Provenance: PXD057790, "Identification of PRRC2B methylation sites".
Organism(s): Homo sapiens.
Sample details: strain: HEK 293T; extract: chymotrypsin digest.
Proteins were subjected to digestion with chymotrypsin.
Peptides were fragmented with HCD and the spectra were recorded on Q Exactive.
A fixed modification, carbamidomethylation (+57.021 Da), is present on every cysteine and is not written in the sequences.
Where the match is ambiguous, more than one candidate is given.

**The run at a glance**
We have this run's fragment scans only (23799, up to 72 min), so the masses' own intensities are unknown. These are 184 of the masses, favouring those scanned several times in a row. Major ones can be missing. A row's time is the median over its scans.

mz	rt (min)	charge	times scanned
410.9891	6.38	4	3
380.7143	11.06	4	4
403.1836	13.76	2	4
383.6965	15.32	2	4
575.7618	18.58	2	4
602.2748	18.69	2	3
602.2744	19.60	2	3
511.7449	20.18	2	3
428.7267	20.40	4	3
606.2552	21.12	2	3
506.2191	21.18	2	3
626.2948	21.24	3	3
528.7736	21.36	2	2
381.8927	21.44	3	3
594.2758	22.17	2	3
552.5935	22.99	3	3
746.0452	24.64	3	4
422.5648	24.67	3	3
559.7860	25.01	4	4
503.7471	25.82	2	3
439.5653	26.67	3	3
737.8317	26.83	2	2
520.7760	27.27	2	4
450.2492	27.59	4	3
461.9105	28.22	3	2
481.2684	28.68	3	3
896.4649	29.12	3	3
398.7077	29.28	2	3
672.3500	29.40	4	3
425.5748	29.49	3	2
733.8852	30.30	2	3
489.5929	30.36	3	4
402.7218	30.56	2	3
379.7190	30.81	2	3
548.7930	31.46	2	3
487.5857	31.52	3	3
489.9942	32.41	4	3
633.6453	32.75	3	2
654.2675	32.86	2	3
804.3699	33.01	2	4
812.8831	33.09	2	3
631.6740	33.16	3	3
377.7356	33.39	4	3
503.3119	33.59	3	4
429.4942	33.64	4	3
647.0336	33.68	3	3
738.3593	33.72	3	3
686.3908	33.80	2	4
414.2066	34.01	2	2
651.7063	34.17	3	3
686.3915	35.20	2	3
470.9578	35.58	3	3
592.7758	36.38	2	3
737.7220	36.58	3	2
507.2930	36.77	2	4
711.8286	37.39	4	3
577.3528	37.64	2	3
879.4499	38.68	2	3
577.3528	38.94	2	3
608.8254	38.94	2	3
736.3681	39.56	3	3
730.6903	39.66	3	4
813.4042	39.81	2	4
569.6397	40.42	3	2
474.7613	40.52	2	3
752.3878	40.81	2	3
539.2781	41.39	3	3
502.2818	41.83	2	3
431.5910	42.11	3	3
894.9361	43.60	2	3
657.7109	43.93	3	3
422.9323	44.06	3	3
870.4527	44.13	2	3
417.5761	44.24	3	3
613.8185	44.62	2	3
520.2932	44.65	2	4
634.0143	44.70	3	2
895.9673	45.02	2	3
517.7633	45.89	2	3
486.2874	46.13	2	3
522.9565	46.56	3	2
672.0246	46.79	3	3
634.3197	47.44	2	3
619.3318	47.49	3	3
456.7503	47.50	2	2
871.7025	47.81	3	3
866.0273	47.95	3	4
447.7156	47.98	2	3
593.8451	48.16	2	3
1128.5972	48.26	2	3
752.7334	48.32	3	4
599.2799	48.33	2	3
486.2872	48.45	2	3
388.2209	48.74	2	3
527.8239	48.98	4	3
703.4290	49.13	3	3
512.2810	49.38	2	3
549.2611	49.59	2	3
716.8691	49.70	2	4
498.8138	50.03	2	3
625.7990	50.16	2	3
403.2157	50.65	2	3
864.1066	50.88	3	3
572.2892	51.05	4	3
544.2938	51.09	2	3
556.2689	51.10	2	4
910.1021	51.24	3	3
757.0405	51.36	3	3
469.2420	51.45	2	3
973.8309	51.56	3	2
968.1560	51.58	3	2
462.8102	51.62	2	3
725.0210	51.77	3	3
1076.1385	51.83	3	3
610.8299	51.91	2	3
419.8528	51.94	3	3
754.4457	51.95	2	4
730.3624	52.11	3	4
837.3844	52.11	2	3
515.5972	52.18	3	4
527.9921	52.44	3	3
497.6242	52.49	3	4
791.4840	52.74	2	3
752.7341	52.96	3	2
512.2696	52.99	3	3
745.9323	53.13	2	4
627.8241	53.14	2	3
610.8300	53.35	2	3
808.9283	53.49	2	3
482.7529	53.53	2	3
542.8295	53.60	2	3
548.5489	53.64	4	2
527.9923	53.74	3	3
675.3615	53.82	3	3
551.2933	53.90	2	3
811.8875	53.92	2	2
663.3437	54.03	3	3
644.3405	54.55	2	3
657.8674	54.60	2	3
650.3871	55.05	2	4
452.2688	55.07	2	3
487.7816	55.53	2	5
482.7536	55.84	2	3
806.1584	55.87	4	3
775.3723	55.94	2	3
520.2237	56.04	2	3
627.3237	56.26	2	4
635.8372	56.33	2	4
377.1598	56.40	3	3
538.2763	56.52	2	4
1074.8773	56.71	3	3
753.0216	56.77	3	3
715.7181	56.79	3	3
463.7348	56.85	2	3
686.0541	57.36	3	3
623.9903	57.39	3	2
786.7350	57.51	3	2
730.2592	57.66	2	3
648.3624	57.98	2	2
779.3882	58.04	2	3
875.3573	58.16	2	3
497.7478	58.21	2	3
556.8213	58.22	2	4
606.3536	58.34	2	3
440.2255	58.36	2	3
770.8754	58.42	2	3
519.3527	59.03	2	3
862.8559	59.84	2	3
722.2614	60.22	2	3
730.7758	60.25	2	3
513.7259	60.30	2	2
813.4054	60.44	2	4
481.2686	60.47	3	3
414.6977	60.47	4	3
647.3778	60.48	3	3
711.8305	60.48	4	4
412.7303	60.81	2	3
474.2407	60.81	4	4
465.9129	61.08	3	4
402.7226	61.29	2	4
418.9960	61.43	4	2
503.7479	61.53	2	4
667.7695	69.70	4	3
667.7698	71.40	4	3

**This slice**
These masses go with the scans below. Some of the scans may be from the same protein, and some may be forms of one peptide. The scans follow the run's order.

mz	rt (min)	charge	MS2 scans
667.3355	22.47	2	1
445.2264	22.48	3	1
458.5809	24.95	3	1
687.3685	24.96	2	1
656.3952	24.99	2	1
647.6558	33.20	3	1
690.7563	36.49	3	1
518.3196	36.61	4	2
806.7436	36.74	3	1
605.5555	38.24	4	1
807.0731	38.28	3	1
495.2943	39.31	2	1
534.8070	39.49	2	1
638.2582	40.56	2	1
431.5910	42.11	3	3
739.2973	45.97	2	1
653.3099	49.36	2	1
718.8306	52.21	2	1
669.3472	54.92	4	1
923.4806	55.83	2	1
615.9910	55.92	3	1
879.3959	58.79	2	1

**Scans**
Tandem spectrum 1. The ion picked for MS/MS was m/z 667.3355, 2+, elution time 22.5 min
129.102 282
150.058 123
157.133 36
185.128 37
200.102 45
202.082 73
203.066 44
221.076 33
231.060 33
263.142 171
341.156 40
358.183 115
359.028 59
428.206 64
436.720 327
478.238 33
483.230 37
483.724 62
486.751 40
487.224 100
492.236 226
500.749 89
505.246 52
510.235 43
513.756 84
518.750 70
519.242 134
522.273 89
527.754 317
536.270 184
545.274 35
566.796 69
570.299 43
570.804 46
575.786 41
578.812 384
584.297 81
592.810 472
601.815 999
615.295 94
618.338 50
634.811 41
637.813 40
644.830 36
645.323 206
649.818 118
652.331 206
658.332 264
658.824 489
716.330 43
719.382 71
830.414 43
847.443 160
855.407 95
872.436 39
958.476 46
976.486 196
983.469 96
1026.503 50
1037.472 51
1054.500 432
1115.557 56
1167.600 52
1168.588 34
Assignment: SNREQTRQAIM
Probability: 99%
Matched peaks: 150.06 -> y1, 157.13 -> AI-28 internal, 185.13 -> AI internal, 200.10 -> QA internal, 202.08 -> b2, 263.14 -> y2, 341.16 -> b3-17, 358.18 -> b3, 428.21 -> b7-17^2+, 436.72 -> b7^2+, 487.22 -> b4, 492.24 -> b8-17^2+, 500.75 -> b8^2+, 527.75 -> b9-17^2+, 536.27 -> b9^2+, 566.80 -> y9^2+, 584.30 -> b10-17^2+, 592.81 -> b10^2+, 618.34 -> y5, 658.33 -> precursor-18^2+, 658.82 -> precursor-17^2+, 716.33 -> b6, 719.38 -> y6, 830.41 -> y7-17, 847.44 -> y7, 855.41 -> b7-17, 872.44 -> b7, 958.48 -> y8-18, 976.49 -> y8, 983.47 -> b8-17, 1054.50 -> b9-17, 1115.56 -> y9-17

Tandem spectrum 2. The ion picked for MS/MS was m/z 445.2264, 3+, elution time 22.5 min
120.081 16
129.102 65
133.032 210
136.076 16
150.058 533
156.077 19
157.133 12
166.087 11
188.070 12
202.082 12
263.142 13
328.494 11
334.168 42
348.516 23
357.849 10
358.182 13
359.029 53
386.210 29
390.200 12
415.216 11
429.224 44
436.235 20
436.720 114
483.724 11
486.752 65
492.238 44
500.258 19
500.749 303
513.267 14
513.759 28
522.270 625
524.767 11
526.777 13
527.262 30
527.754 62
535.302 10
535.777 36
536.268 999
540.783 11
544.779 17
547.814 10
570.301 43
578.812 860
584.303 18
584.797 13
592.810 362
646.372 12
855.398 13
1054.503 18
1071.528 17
The same neutral mass as scan 1, in a different charge state and at about the same time. Shared peaks include scan 1's b2, b3, b7^2+, b8^2+, b9^2+, b10^2+, y1 and y2.
Assignment: SNREQTRQAIM
Probability: 99%
Matched peaks: 150.06 -> y1, 202.08 -> b2, 263.14 -> y2, 358.18 -> b3, 436.72 -> b7^2+, 492.24 -> b8-17^2+, 500.75 -> b8^2+, 527.26 -> b9-18^2+, 527.75 -> b9-17^2+, 536.27 -> b9^2+, 592.81 -> b10^2+, 855.40 -> b7-17, 1054.50 -> b9-17, 1071.53 -> b9

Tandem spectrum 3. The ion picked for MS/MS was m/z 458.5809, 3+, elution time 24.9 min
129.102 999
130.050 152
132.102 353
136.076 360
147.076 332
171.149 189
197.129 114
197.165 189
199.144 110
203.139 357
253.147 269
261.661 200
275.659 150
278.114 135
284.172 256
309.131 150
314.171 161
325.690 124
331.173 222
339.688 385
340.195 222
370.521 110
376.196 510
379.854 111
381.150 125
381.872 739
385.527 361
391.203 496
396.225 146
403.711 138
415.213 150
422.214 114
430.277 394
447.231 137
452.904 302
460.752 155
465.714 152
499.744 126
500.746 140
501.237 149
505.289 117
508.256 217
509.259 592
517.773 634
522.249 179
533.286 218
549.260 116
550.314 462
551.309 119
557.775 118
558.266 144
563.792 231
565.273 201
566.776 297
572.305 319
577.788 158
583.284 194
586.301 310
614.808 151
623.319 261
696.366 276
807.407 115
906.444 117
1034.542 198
Assignment: KLNGHQLENHAL
Probability: 99%
Matched peaks: 132.10 -> y1, 203.14 -> y2, 275.66 -> b5^2+, 309.13 -> NGH internal, 331.17 -> b6-17^2+, 339.69 -> b6^2+, 340.20 -> y3, 381.15 -> ENH internal, 396.23 -> b7^2+, 403.71 -> y7-18^2+, 422.21 -> LNGH internal, 452.90 -> precursor-17^3+, 460.75 -> b8^2+, 500.75 -> y9-18^2+, 501.24 -> y9-17^2+, 509.26 -> b9-17^2+, 517.77 -> b9^2+, 533.29 -> b5-17, 550.31 -> b5, 557.78 -> y10-18^2+, 558.27 -> y10-17^2+, 565.27 -> y5-18, 566.78 -> y10^2+, 577.79 -> b10-17^2+, 583.28 -> y5, 586.30 -> b10^2+, 614.81 -> y11-17^2+, 623.32 -> y11^2+, 696.37 -> y6, 807.41 -> y7-17, 1034.54 -> b9

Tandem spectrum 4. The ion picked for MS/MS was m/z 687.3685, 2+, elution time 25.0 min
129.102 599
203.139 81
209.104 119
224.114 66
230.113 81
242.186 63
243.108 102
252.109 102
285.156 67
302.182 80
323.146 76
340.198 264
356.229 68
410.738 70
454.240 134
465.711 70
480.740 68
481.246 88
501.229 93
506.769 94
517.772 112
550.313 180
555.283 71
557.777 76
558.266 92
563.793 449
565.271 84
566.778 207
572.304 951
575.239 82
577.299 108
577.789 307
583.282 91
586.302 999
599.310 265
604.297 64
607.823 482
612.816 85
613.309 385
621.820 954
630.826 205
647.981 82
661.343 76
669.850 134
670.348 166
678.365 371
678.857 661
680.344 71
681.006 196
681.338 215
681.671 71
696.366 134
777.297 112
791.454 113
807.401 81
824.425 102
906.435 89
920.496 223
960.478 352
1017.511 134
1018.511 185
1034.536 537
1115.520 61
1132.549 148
The same neutral mass as scan 3, at another charge and at about the same time. The peaks in common include that scan's b9, b9^2+, b10^2+, y2, y3, y5, y6 and y10^2+.
Assignment: KLNGHQLENHAL
Probability: 99%
Matched peaks: 203.14 -> y2, 209.10 -> HA internal, 224.11 -> NH-28 internal, 242.19 -> b2, 252.11 -> NH internal, 285.16 -> LNG internal, 323.15 -> GHQ internal, 340.20 -> y3, 356.23 -> b3, 454.24 -> y4, 481.25 -> y8^2+, 517.77 -> b9^2+, 550.31 -> b5, 557.78 -> y10-18^2+, 558.27 -> y10-17^2+, 565.27 -> y5-18, 566.78 -> y10^2+, 577.30 -> b10-18^2+, 577.79 -> b10-17^2+, 583.28 -> y5, 586.30 -> b10^2+, 612.82 -> b11-18^2+, 613.31 -> b11-17^2+, 621.82 -> b11^2+, 661.34 -> b6-17, 678.37 -> b6, 678.86 -> precursor-17^2+, 696.37 -> y6, 791.45 -> b7, 807.40 -> y7-17, 824.43 -> y7, 920.50 -> b8, 1017.51 -> b9-17, 1018.51 -> y9, 1034.54 -> b9, 1115.52 -> y10-17, 1132.55 -> y10

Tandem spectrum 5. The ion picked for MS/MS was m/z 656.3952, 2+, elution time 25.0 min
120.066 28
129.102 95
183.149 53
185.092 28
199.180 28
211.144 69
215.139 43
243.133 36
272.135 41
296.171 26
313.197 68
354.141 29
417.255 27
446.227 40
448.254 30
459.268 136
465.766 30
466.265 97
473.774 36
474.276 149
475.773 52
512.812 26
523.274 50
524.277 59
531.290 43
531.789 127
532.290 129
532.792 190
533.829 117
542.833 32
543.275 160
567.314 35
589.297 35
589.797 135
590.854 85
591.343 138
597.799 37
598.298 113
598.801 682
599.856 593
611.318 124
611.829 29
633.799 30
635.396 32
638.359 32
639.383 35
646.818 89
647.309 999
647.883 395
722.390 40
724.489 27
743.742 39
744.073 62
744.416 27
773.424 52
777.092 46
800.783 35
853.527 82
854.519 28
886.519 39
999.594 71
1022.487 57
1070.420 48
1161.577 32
Assignment: VGRLIGKEGRNL
Probability: 99%
Matched peaks: 129.10 -> a2, 296.17 -> b3-17, 313.20 -> b3, 459.27 -> y4, 533.83 -> b10^2+, 590.85 -> b11^2+, 647.88 -> precursor-17^2+, 724.49 -> b7, 773.42 -> y7, 853.53 -> b8, 886.52 -> y8, 999.59 -> y9

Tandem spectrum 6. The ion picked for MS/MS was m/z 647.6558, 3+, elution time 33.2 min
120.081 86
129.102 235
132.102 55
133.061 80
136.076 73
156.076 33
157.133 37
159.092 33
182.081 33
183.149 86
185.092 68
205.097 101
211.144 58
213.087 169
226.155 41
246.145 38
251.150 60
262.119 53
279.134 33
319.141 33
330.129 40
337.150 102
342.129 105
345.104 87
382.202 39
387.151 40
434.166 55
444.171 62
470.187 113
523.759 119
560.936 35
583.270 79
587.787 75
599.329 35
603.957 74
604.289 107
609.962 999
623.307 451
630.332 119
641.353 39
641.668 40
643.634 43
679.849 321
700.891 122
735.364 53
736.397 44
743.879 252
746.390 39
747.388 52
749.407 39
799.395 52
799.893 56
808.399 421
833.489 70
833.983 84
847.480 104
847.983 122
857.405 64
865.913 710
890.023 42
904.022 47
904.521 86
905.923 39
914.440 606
Assignment: IPDEQIAQGPENGRRGGF
Probability: 99%
Matched peaks: 120.08 -> F immonium, 183.15 -> a2, 185.09 -> PD-28 internal, 205.10 -> y2-18, 211.14 -> b2, 213.09 -> PD internal, 262.12 -> y3-18, 342.13 -> PDE internal, 382.20 -> y7^2+, 470.19 -> PDEQ internal, 523.76 -> y10^2+, 583.27 -> b5, 587.79 -> y11^2+, 609.96 -> y17^3+, 623.31 -> y12^2+, 679.85 -> y13^2+, 735.36 -> y14-17^2+, 743.88 -> y14^2+, 799.40 -> y15-18^2+, 799.89 -> y15-17^2+, 808.40 -> y15^2+, 857.41 -> y16-17^2+, 865.91 -> y16^2+, 905.92 -> y17-17^2+, 914.44 -> y17^2+

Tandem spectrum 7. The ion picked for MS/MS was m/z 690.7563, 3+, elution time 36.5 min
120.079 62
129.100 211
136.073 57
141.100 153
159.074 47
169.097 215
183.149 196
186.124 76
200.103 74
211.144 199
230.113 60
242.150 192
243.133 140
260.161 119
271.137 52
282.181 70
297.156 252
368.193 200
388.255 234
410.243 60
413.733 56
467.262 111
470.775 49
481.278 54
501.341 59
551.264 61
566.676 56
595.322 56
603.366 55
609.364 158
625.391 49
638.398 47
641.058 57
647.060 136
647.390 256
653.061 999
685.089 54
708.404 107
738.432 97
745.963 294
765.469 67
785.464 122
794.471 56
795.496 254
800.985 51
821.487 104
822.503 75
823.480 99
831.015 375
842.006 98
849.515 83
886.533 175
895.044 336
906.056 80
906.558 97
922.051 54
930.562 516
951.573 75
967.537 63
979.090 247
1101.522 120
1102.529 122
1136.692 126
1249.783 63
Assignment: IPAQAVGAIIGKKGQHIKQL
Probability: 99%
Matched peaks: 169.10 -> PA internal, 183.15 -> a2, 186.12 -> GK internal, 200.10 -> AQ internal, 211.14 -> b2, 242.15 -> y2-18, 243.13 -> y2-17, 260.16 -> y2, 282.18 -> b3, 297.16 -> PAQ internal, 368.19 -> PAQA internal, 388.26 -> y3, 410.24 -> b4, 467.26 -> PAQAV internal, 481.28 -> b5, 501.34 -> y4, 625.39 -> y11^2+, 638.40 -> y5, 653.06 -> y19^3+, 708.40 -> b8, 745.96 -> y14^2+, 785.46 -> b16^2+, 795.50 -> y15^2+, 821.49 -> b9, 822.50 -> y16-17^2+, 823.48 -> y7, 831.02 -> y16^2+, 842.01 -> b17^2+, 886.53 -> y17-17^2+, 895.04 -> y17^2+, 906.06 -> b18^2+, 906.56 -> b18^2+ 13C, 922.05 -> y18-17^2+, 930.56 -> y18^2+, 951.57 -> y8, 979.09 -> y19^2+, 1136.69 -> y10, 1249.78 -> y11

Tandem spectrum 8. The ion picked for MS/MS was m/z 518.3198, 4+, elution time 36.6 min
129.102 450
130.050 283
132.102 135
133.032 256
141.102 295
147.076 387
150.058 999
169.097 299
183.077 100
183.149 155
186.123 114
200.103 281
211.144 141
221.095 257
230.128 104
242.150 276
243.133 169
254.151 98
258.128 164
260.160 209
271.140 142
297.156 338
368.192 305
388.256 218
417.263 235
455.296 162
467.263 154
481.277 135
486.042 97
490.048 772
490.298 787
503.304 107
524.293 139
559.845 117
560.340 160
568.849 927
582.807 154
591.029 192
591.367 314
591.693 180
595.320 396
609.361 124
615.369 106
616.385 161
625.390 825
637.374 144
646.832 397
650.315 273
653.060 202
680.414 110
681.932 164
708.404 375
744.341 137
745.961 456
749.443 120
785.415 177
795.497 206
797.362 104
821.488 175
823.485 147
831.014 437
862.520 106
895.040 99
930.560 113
The same neutral mass as scan 7, at another charge and at about the same time. The peaks in common include scan 7's y7, y11^2+, y14^2+, y15^2+, y16^2+, y17^2+, y18^2+ and y19^3+.
Assignment: IPAQAVGAIIGKKGQHIKQL
Probability: 99%
Matched peaks: 132.10 -> y1, 183.15 -> a2, 211.14 -> b2, 242.15 -> y2-18, 243.13 -> y2-17, 260.16 -> y2, 271.14 -> AQA internal, 297.16 -> PAQ internal, 368.19 -> PAQA internal, 388.26 -> y3, 417.26 -> y11^3+, 467.26 -> PAQAV internal, 481.28 -> b5, 490.05 -> y19^4+, 490.30 -> y19^4+ 13C, 568.85 -> y10^2+, 625.39 -> y11^2+, 653.06 -> y19^3+, 680.41 -> a8, 681.93 -> y12^2+, 708.40 -> b8, 745.96 -> y14^2+, 795.50 -> y15^2+, 821.49 -> b9, 823.49 -> y7, 831.01 -> y16^2+, 895.04 -> y17^2+, 930.56 -> y18^2+

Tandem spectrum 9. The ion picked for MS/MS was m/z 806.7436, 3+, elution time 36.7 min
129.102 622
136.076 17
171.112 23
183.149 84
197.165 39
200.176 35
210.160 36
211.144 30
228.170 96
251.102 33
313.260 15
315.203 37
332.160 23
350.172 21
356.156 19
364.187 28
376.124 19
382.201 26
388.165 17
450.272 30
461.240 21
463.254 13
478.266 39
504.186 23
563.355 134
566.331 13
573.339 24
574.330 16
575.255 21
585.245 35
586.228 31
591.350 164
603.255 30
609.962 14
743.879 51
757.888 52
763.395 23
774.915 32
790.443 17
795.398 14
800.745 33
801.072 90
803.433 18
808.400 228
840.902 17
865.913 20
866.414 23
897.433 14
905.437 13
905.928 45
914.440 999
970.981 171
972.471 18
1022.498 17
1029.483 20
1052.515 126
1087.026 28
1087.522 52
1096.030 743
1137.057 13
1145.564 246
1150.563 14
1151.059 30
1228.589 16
Compared with scan 6, the neutral mass is about 477.26 Da heavier. Recurring here: that scan's y7^2+, y14^2+, y15^2+, y16^2+ and y17^2+.
Assignment: KVSYIPDEQIAQGPENGRRGGF
Probability: 90%
Matched peaks: 136.08 -> Y immonium, 200.18 -> a2, 210.16 -> b2-18, 211.14 -> b2-17, 228.17 -> b2, 251.10 -> SY internal, 315.20 -> b3, 332.16 -> VSY-18 internal, 350.17 -> VSY internal, 364.19 -> SYI internal, 382.20 -> y7^2+, 450.27 -> a4, 461.24 -> b4-17, 463.25 -> VSYI internal, 478.27 -> b4, 563.36 -> a5, 573.34 -> b5-18, 591.35 -> b5, 743.88 -> y14^2+, 763.40 -> y7, 800.75 -> precursor-18^3+, 801.07 -> precursor-17^3+, 803.43 -> b7, 808.40 -> y15^2+, 865.91 -> y16^2+, 866.41 -> y16^2+ 13C, 905.44 -> b17-17^2+, 905.93 -> y17-17^2+, 914.44 -> y17^2+, 970.98 -> y18^2+, 972.47 -> y9-17, 1029.48 -> y10-17, 1052.52 -> y19^2+, 1087.03 -> y20-18^2+, 1087.52 -> y20-17^2+, 1096.03 -> y20^2+, 1137.06 -> y21-17^2+, 1145.56 -> y21^2+, 1228.59 -> y12-17

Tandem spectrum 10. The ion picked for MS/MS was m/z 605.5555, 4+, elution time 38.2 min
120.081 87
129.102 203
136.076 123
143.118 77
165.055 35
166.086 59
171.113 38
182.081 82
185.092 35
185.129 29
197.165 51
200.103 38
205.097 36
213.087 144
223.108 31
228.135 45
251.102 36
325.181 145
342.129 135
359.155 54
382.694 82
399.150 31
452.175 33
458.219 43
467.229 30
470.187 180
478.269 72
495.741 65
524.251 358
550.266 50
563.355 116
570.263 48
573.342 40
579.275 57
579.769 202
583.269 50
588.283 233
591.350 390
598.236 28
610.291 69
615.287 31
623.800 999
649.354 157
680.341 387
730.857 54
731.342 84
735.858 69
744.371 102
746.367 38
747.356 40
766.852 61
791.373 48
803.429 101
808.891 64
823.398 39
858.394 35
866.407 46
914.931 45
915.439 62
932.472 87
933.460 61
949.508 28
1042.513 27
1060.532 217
Compared with scan 9, this peptide measures about 0.98 Da heavier. Recurring here: scan 9's b4, b5 and b7. Moved by the same mass, divided by the ion's charge: that scan's y7^2+ to 382.69, y14^2+ to 744.37, y15^2+ to 808.89, y16^2+ to 866.41, y17^2+ to 914.93.
Assignment: KVSYIPDEQIAQGPEN[Deamidated]GRRGGF
Probability: 99%
Matched peaks: 120.08 -> F immonium, 136.08 -> Y immonium, 166.09 -> y1, 185.09 -> PD-28 internal, 185.13 -> IA internal, 200.10 -> AQ internal, 205.10 -> y2-18, 213.09 -> PD internal, 223.11 -> y2, 251.10 -> SY internal, 325.18 -> y6^2+, 342.13 -> PDE internal, 382.69 -> y7^2+, 399.15 -> GPEN[Deamidated] internal, 470.19 -> PDEQ internal, 478.27 -> b4, 495.74 -> y9^2+, 524.25 -> y10^2+, 563.36 -> a5, 573.34 -> b5-18, 579.28 -> y11-18^2+, 579.77 -> y11-17^2+, 583.27 -> PDEQI internal, 588.28 -> y11^2+, 591.35 -> b5, 610.29 -> y17^3+, 615.29 -> y12-17^2+, 623.80 -> y12^2+, 649.35 -> y6, 680.34 -> y13^2+, 735.86 -> y14-17^2+, 744.37 -> y14^2+, 747.36 -> y7-17, 803.43 -> b7, 808.89 -> y15^2+, 866.41 -> y16^2+, 914.93 -> y17^2+, 915.44 -> b8-17, 932.47 -> b8, 1042.51 -> b9-18, 1060.53 -> b9

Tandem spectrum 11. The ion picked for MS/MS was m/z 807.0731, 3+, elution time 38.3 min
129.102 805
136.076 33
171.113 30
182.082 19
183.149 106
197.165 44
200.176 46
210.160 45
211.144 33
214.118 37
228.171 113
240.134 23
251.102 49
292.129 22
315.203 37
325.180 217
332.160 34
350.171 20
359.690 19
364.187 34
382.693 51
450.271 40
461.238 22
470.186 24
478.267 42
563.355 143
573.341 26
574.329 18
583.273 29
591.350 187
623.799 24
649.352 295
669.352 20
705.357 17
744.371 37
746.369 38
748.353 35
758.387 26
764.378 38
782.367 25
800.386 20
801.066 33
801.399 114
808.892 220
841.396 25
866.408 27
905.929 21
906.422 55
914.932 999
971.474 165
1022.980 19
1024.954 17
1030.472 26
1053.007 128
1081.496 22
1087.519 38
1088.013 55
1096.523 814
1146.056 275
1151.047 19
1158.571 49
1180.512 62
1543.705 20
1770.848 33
Same neutral mass as scan 10, in a different charge state and at about the same time. Shared peaks include that scan's y6, y6^2+, y7^2+, y12^2+, y14^2+, y15^2+, y16^2+ and y17^2+.
Assignment: KVSYIPDEQIAQGPEN[Deamidated]GRRGGF
Probability: 99%
Matched peaks: 136.08 -> Y immonium, 200.18 -> a2, 210.16 -> b2-18, 211.14 -> b2-17, 228.17 -> b2, 251.10 -> SY internal, 315.20 -> b3, 325.18 -> y6^2+, 332.16 -> VSY-18 internal, 350.17 -> VSY internal, 364.19 -> SYI internal, 382.69 -> y7^2+, 450.27 -> a4, 461.24 -> b4-17, 470.19 -> PDEQ internal, 478.27 -> b4, 563.36 -> a5, 573.34 -> b5-18, 574.33 -> b5-17, 583.27 -> PDEQI internal, 591.35 -> b5, 623.80 -> y12^2+, 649.35 -> y6, 744.37 -> y14^2+, 764.38 -> y7, 800.39 -> y15-17^2+, 801.07 -> precursor-18^3+, 801.40 -> precursor-17^3+, 808.89 -> y15^2+, 866.41 -> y16^2+, 905.93 -> b17-17^2+, 906.42 -> y17-17^2+, 914.93 -> y17^2+, 971.47 -> y18^2+, 1030.47 -> y10-17, 1053.01 -> y19^2+, 1087.52 -> y20-18^2+, 1088.01 -> y20-17^2+, 1096.52 -> y20^2+, 1146.06 -> y21^2+, 1770.85 -> b16

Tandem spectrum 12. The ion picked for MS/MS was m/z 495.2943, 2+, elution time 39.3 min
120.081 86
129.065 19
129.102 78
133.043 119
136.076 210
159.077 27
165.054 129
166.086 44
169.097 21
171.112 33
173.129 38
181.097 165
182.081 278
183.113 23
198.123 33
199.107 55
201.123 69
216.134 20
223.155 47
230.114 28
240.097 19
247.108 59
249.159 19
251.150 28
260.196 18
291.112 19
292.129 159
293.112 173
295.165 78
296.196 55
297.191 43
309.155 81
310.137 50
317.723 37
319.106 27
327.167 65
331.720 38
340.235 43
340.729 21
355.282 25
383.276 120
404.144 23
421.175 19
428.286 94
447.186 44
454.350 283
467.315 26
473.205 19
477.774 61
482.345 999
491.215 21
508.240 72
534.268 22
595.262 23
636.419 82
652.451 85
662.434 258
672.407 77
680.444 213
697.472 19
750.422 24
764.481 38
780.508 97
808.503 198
Assignment: RLLVPTQY
Probability: 99%
Matched peaks: 136.08 -> Y immonium, 171.11 -> PT-28 internal, 181.10 -> PT-18 internal, 182.08 -> y1, 199.11 -> PT internal, 230.11 -> TQ internal, 292.13 -> y2-18, 293.11 -> y2-17, 309.16 -> PTQ-18 internal, 310.14 -> y2, 327.17 -> PTQ internal, 331.72 -> b6-18^2+, 340.73 -> b6^2+, 355.28 -> a3, 383.28 -> b3, 454.35 -> a4, 482.35 -> b4, 491.22 -> y4-17, 508.24 -> y4, 652.45 -> a6, 662.43 -> b6-18, 680.44 -> b6, 780.51 -> a7, 808.50 -> b7

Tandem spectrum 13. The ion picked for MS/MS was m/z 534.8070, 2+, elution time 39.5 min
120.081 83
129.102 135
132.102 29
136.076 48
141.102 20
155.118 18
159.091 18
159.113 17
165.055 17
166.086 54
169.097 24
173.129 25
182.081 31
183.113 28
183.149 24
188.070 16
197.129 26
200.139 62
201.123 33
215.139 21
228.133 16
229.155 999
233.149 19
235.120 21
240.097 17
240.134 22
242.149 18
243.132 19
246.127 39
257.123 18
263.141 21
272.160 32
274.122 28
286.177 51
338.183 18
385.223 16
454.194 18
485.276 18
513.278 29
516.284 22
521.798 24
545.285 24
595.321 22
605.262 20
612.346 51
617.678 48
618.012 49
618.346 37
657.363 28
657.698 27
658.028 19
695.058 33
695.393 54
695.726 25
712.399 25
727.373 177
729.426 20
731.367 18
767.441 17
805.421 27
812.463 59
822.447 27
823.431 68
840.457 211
Assignment: KQQQVDIPL
Probability: 99%
Matched peaks: 132.10 -> y1, 200.14 -> QV-28 internal, 228.13 -> QV internal, 229.16 -> y2, 240.13 -> b2-17, 257.12 -> QQ internal, 385.22 -> b3, 513.28 -> b4, 595.32 -> b5-17, 612.35 -> b5, 727.37 -> b6, 812.46 -> a7, 822.45 -> b7-18, 823.43 -> b7-17, 840.46 -> b7

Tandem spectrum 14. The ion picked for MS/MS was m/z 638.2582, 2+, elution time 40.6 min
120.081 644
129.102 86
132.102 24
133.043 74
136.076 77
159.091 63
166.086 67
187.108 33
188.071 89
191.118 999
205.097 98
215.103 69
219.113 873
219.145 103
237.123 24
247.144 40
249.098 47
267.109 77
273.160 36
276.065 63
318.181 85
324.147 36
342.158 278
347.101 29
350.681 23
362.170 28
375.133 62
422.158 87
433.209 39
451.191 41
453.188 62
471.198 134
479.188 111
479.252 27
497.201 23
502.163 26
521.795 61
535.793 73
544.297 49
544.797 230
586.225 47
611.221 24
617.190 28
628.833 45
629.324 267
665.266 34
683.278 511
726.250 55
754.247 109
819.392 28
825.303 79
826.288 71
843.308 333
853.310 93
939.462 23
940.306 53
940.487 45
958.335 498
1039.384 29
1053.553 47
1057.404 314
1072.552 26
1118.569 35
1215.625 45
Assignment: AFVDCPDEHW
Probability: 99%
Matched peaks: 120.08 -> F immonium, 133.04 -> C(cam) immonium, 159.09 -> W immonium, 187.11 -> VD-28 internal, 191.12 -> a2, 205.10 -> y1, 215.10 -> VD internal, 219.11 -> b2, 247.14 -> FV internal, 249.10 -> EH-18 internal, 267.11 -> EH internal, 276.07 -> DC internal, 318.18 -> b3, 324.15 -> y2-18, 342.16 -> y2, 362.17 -> FVD internal, 375.13 -> VDC internal, 422.16 -> y6^2+, 433.21 -> b4, 453.19 -> y3-18, 471.20 -> y3, 479.19 -> PDEH internal, 502.16 -> CPDE internal, 586.23 -> y4, 665.27 -> y5-18, 683.28 -> y5, 825.30 -> y6-18, 843.31 -> y6, 958.34 -> y7, 1039.38 -> y8-18, 1057.40 -> y8

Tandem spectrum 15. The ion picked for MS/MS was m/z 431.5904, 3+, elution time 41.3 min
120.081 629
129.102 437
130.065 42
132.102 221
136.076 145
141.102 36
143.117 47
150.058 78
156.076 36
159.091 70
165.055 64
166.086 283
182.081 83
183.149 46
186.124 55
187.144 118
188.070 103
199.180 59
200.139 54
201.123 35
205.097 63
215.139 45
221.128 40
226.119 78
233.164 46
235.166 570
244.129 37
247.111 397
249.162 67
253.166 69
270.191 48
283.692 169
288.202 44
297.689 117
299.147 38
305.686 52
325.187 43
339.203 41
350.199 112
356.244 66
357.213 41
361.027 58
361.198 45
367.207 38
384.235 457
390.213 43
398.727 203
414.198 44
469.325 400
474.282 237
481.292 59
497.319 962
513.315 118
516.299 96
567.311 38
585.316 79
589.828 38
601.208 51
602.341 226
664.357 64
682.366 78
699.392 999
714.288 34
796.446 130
Assignment: IRNIPPQLRW
Probability: 99%
Matched peaks: 159.09 -> W immonium, 205.10 -> y1, 226.12 -> PQ internal, 249.16 -> b4^2+, 253.17 -> b2-17, 270.19 -> b2, 297.69 -> b5^2+, 325.19 -> NIP internal, 339.20 -> PQL internal, 350.20 -> y5^2+, 356.24 -> a3, 361.20 -> y2, 367.21 -> b3-17, 384.24 -> b3, 390.21 -> y6-17^2+, 398.73 -> y6^2+, 469.33 -> a4, 474.28 -> y3, 497.32 -> b4, 585.32 -> y4-17, 602.34 -> y4, 682.37 -> y5-17, 699.39 -> y5, 796.45 -> y6

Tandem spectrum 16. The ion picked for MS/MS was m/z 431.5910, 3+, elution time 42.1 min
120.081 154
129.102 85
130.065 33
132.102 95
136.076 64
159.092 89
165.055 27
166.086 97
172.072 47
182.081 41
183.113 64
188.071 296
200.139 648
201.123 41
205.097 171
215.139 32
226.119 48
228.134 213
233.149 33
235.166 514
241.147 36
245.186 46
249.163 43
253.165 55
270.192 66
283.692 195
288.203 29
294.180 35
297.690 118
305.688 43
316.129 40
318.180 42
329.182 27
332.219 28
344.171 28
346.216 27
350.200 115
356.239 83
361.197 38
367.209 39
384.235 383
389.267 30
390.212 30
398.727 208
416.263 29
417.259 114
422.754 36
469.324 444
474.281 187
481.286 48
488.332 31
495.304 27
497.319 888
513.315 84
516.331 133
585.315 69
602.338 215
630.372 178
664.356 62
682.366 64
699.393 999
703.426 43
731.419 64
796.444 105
Same precursor as scan 15. Recurring here: that scan's y1, y2, y3, y4, y5, y5^2+, y6 and y6^2+.
Assignment: IRNIPPQLRW
Probability: 99%
Matched peaks: 159.09 -> W immonium, 200.14 -> NI-28 internal, 205.10 -> y1, 226.12 -> PQ internal, 228.13 -> NI internal, 249.16 -> b4^2+, 253.17 -> b2-17, 270.19 -> b2, 297.69 -> b5^2+, 344.17 -> y2-17, 346.22 -> b6^2+, 350.20 -> y5^2+, 356.24 -> a3, 361.20 -> y2, 367.21 -> b3-17, 384.24 -> b3, 390.21 -> y6-17^2+, 398.73 -> y6^2+, 469.32 -> a4, 474.28 -> y3, 481.29 -> RNIP internal, 495.30 -> PQLR internal, 497.32 -> b4, 585.32 -> y4-17, 602.34 -> y4, 682.37 -> y5-17, 699.39 -> y5, 796.44 -> y6

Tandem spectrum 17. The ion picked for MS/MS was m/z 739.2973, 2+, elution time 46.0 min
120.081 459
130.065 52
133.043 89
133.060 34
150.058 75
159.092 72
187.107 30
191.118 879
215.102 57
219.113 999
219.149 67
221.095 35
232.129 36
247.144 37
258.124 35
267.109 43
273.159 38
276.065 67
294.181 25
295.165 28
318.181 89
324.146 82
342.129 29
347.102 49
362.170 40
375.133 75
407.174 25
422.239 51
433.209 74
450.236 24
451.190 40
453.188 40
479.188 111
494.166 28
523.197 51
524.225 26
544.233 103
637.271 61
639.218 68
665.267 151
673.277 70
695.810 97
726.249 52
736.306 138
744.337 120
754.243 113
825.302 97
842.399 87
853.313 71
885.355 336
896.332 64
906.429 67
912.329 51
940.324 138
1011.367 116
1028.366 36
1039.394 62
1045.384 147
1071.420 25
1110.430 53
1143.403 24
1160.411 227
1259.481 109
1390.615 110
Compared with scan 14, this peptide measures about 202.08 Da heavier. Recurring here: scan 14's b2, b3 and b4. Shifted by that mass: that scan's y1 to 407.17 (y3 here), y2 to 544.23 (y4 here), y3 to 673.28 (y5 here), y5 to 885.36 (y7 here), y6 to 1045.38 (y8 here).
Assignment: AFVDCPDEHWAM
Probability: 99%
Matched peaks: 120.08 -> F immonium, 133.04 -> C(cam) immonium, 150.06 -> y1, 159.09 -> W immonium, 187.11 -> VD-28 internal, 191.12 -> a2, 215.10 -> VD internal, 219.11 -> b2, 219.15 -> FV-28 internal, 221.10 -> y2, 247.14 -> FV internal, 258.12 -> WA internal, 267.11 -> EH internal, 276.07 -> DC internal, 318.18 -> b3, 324.15 -> HW internal, 342.13 -> PDE internal, 362.17 -> FVD internal, 375.13 -> VDC internal, 407.17 -> y3, 433.21 -> b4, 453.19 -> EHW internal, 479.19 -> PDEH internal, 523.20 -> y8^2+, 524.23 -> EHWA internal, 544.23 -> y4, 665.27 -> PDEHW internal, 673.28 -> y5, 736.31 -> PDEHWA internal, 885.36 -> y7, 1045.38 -> y8, 1071.42 -> b9, 1160.41 -> y9, 1259.48 -> y10

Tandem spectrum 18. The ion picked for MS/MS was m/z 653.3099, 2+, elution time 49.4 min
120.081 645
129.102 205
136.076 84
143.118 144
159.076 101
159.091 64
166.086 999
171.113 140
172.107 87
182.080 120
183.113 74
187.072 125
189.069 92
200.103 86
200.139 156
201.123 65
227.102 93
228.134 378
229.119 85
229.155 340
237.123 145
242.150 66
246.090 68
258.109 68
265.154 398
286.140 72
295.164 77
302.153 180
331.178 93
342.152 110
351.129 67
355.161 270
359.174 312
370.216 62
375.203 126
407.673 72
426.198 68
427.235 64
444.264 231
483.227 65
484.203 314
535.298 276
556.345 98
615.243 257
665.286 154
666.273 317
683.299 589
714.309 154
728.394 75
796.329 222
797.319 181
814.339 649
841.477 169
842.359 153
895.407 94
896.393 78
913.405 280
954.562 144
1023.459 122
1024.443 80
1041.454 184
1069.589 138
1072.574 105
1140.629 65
Assignment: QAPEQEMVQVF
Probability: 99%
Matched peaks: 120.08 -> F immonium, 166.09 -> y1, 172.11 -> a2, 200.10 -> b2, 200.14 -> VQ-28 internal, 227.10 -> PE internal, 228.13 -> VQ internal, 258.11 -> EQ internal, 265.15 -> y2, 355.16 -> PEQ internal, 359.17 -> MVQ internal, 375.20 -> y3-18, 426.20 -> b4, 484.20 -> PEQE internal, 615.24 -> PEQEM internal, 665.29 -> b6-18, 666.27 -> b6-17, 683.30 -> b6, 714.31 -> PEQEMV internal, 796.33 -> b7-18, 797.32 -> b7-17, 814.34 -> b7, 913.41 -> b8, 1023.46 -> b9-18, 1024.44 -> b9-17

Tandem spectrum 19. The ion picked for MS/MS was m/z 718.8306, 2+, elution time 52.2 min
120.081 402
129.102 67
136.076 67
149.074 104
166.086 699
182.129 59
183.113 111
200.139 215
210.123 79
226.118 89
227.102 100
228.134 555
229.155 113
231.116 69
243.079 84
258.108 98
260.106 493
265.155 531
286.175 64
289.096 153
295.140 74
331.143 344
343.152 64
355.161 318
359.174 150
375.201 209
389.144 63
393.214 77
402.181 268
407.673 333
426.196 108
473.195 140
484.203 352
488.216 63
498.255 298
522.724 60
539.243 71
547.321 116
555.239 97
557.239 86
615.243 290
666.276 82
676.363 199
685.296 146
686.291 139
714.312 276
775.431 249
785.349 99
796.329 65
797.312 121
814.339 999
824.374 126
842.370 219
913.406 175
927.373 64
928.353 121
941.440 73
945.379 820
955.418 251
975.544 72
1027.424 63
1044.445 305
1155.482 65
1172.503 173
Relative to scan 18, this peptide measures about 131.04 Da heavier. The peaks in common include that scan's y1 and y2. Shifted by that mass: scan 18's b2 to 331.14 (b3 here), b4 to 557.24 (b5 here), b6 to 814.34 (b7 here), b7 to 945.38 (b8 here), b8 to 1044.45 (b9 here).
Assignment: MQAPEQEMVQVF
Probability: 98%
Matched peaks: 120.08 -> F immonium, 166.09 -> y1, 200.14 -> VQ-28 internal, 227.10 -> PE internal, 228.13 -> VQ internal, 231.12 -> MV internal, 243.08 -> b2-17, 258.11 -> EQ internal, 260.11 -> b2, 265.16 -> y2, 331.14 -> b3, 355.16 -> PEQ internal, 359.17 -> MVQ internal, 375.20 -> y3-18, 393.21 -> y3, 426.20 -> QAPE internal, 484.20 -> PEQE internal, 488.22 -> QEMV internal, 557.24 -> b5, 615.24 -> PEQEM internal, 685.30 -> b6, 714.31 -> PEQEMV internal, 796.33 -> b7-18, 797.31 -> b7-17, 814.34 -> b7, 927.37 -> b8-18, 928.35 -> b8-17, 945.38 -> b8, 1027.42 -> b9-17, 1044.45 -> b9, 1155.48 -> b10-17, 1172.50 -> b10

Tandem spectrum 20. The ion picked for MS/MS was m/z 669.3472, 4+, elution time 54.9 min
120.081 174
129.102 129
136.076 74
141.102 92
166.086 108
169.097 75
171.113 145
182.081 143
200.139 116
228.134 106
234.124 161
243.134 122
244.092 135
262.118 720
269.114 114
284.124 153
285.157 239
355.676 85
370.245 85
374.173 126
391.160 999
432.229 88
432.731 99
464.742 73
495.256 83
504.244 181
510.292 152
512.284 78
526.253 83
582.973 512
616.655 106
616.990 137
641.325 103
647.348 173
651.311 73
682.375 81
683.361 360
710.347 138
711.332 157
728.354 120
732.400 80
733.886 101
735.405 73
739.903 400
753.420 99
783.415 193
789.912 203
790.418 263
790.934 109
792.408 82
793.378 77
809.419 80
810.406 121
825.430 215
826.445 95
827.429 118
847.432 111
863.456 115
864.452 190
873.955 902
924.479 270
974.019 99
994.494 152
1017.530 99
Assignment: IGNLNESVTPADLEKVFAEHKISY
Probability: 99%
Matched peaks: 120.08 -> F immonium, 136.08 -> Y immonium, 141.10 -> PA-28 internal, 169.10 -> PA internal, 171.11 -> b2, 182.08 -> y1, 200.14 -> NL-28 internal, 228.13 -> NL internal, 243.13 -> LE internal, 244.09 -> NE internal, 269.11 -> y2, 284.12 -> PAD internal, 285.16 -> b3, 495.26 -> b5-17, 510.29 -> y4, 512.28 -> b5, 526.25 -> PADLE internal, 582.97 -> y15^3+, 616.66 -> y16^3+, 616.99 -> y16^3+ 13C, 641.33 -> b6, 647.35 -> y5, 710.35 -> b7-18, 711.33 -> b7-17, 728.35 -> b7, 732.40 -> y12^2+, 789.91 -> y13^2+, 790.42 -> y13^2+ 13C, 809.42 -> b8-18, 810.41 -> b8-17, 825.43 -> y14^2+, 827.43 -> b8, 847.43 -> y7, 873.96 -> y15^2+, 924.48 -> y16^2+, 974.02 -> y17^2+, 994.49 -> y8, 1017.53 -> y18^2+

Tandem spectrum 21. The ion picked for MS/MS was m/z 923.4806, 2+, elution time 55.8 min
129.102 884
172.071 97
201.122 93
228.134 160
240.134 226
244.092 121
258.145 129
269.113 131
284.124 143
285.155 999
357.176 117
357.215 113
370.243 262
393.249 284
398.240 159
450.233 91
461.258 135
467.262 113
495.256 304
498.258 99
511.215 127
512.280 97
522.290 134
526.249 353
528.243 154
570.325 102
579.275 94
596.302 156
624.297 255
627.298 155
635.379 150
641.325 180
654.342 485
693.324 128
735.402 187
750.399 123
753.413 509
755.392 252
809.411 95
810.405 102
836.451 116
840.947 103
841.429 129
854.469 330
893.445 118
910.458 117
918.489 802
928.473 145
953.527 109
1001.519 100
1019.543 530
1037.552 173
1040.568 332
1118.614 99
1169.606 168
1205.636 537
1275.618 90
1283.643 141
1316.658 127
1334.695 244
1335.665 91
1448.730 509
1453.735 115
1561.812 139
Relative to scan 20, this peptide measures about 828.41 Da lighter. Shared peaks include that scan's b3, b5 and b6.
Assignment: IGNLNESVTPADLEKVF
Probability: 99%
Matched peaks: 172.07 -> GN internal, 201.12 -> VT internal, 228.13 -> NL internal, 240.13 -> EK-18 internal, 244.09 -> NE internal, 258.15 -> EK internal, 284.12 -> PAD internal, 285.16 -> b3, 357.18 -> LNE internal, 357.22 -> EKV internal, 370.24 -> a4, 393.25 -> y3, 398.24 -> b4, 495.26 -> b5-17, 512.28 -> b5, 522.29 -> y4, 526.25 -> PADLE internal, 624.30 -> b6-17, 635.38 -> y5, 641.33 -> b6, 654.34 -> PADLEK internal, 750.40 -> y6, 809.41 -> b8-18, 810.41 -> b8-17, 840.95 -> b16^2+, 910.46 -> b9-18, 918.49 -> y8, 928.47 -> b9, 1001.52 -> y9-18, 1019.54 -> y9, 1118.61 -> y10, 1205.64 -> y11, 1316.66 -> y12-18, 1334.70 -> y12, 1448.73 -> y13, 1453.74 -> b14, 1561.81 -> y14

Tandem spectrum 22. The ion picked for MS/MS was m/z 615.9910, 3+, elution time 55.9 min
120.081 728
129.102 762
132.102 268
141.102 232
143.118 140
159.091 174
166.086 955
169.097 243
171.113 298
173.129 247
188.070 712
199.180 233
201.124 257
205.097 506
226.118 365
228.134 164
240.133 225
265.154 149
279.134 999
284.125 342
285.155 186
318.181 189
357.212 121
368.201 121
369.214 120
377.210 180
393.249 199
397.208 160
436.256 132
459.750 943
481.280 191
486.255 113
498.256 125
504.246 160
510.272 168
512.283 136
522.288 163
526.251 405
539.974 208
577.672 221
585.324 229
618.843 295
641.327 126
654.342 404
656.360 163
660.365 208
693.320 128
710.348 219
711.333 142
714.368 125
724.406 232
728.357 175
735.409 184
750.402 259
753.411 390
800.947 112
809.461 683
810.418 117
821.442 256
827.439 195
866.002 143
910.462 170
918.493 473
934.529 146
Same neutral mass as scan 21, at another charge and at about the same time. Shared peaks include that scan's b3, b5, b6, y3, y4, y6 and y8.
Assignment: IGNLNESVTPADLEKVF
Probability: 99%
Matched peaks: 120.08 -> F immonium, 143.12 -> a2, 166.09 -> y1, 171.11 -> b2, 265.15 -> y2, 284.13 -> PAD internal, 285.16 -> b3, 357.21 -> EKV internal, 369.21 -> VTPA internal, 393.25 -> y3, 397.21 -> PADL internal, 459.75 -> y8^2+, 486.26 -> DLEK internal, 510.27 -> y9^2+, 512.28 -> b5, 522.29 -> y4, 526.25 -> PADLE internal, 641.33 -> b6, 654.34 -> PADLEK internal, 710.35 -> b7-18, 711.33 -> b7-17, 728.36 -> b7, 750.40 -> y6, 821.44 -> y7, 910.46 -> b9-18, 918.49 -> y8

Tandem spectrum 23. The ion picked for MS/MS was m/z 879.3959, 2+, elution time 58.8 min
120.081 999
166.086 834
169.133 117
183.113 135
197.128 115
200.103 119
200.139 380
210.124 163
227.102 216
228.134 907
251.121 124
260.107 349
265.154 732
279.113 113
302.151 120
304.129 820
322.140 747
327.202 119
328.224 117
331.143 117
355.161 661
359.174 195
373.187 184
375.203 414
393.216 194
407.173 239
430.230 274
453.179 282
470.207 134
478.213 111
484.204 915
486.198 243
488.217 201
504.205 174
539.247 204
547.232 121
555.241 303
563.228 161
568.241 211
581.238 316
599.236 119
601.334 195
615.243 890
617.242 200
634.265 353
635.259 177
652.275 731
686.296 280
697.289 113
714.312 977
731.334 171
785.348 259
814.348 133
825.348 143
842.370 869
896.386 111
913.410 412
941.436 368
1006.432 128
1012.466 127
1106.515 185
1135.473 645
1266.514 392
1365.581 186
Against scan 19, the neutral mass is about 321.13 Da heavier. Shared peaks include that scan's y1, y2 and y3. Moved by the same mass: that scan's b2 to 581.24 (b5 here), b3 to 652.28 (b6 here), b6 to 1006.43 (b9 here), b7 to 1135.47 (b10 here), b8 to 1266.51 (b11 here).
Assignment: SSFMQAPEQEMVQVF
Probability: 99%
Matched peaks: 120.08 -> F immonium, 166.09 -> y1, 265.15 -> y2, 304.13 -> b3-18, 322.14 -> b3, 327.20 -> VQV internal, 331.14 -> MQA internal, 355.16 -> PEQ internal, 359.17 -> MVQ internal, 375.20 -> y3-18, 393.22 -> y3, 407.17 -> FMQ internal, 453.18 -> b4, 478.21 -> FMQA internal, 484.20 -> PEQE internal, 488.22 -> QEMV internal, 563.23 -> b5-18, 581.24 -> b5, 615.24 -> PEQEM internal, 634.27 -> b6-18, 652.28 -> b6, 714.31 -> PEQEMV internal, 1006.43 -> b9, 1106.52 -> y9, 1135.47 -> b10, 1266.51 -> b11, 1365.58 -> b12

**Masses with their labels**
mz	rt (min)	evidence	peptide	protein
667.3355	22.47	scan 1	SNREQTRQAIM	IGF2BP1
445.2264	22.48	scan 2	SNREQTRQAIM	IGF2BP1
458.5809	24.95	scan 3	KLNGHQLENHAL	IGF2BP1
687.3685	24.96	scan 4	KLNGHQLENHAL	IGF2BP1
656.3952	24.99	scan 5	VGRLIGKEGRNL	IGF2BP1 (or a close relative)
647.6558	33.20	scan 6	IPDEQIAQGPENGRRGGF	IGF2BP1
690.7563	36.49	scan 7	IPAQAVGAIIGKKGQHIKQL	IGF2BP1
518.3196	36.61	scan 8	IPAQAVGAIIGKKGQHIKQL	IGF2BP1
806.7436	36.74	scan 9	KVSYIPDEQIAQGPENGRRGGF	IGF2BP1
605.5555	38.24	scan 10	KVSYIPDEQIAQGPEN[Deamidated]GRRGGF	IGF2BP1
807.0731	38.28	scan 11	KVSYIPDEQIAQGPEN[Deamidated]GRRGGF	IGF2BP1
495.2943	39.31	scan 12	RLLVPTQY	IGF2BP1
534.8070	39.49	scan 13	KQQQVDIPL	IGF2BP1
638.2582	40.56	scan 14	AFVDCPDEHW	IGF2BP1
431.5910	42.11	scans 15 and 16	IRNIPPQLRW	IGF2BP1
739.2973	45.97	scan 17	AFVDCPDEHWAM	IGF2BP1
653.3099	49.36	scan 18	QAPEQEMVQVF	IGF2BP1
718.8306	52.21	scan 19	MQAPEQEMVQVF	IGF2BP1
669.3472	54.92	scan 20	IGNLNESVTPADLEKVFAEHKISY	IGF2BP1
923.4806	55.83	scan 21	IGNLNESVTPADLEKVF	IGF2BP1
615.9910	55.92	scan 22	IGNLNESVTPADLEKVF	IGF2BP1
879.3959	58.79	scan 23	SSFMQAPEQEMVQVF	IGF2BP1

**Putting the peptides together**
- Scans 1, 2, 3, 4, 5, 6, 7, 8, 9, 10, 11, 12, 13, 14, 15, 16, 17, 18, 19, 20, 21, 22 and 23: 16 peptides of Insulin-like growth factor 2 mRNA-binding protein 1 (IGF2BP1, Q9NZI8). These scans cover residues 6-29, 40-51, 85-94, 127-171, 190-206, 288-299 and 397-431 of its 577 residues. 1 of the peptides could also come from a close relative.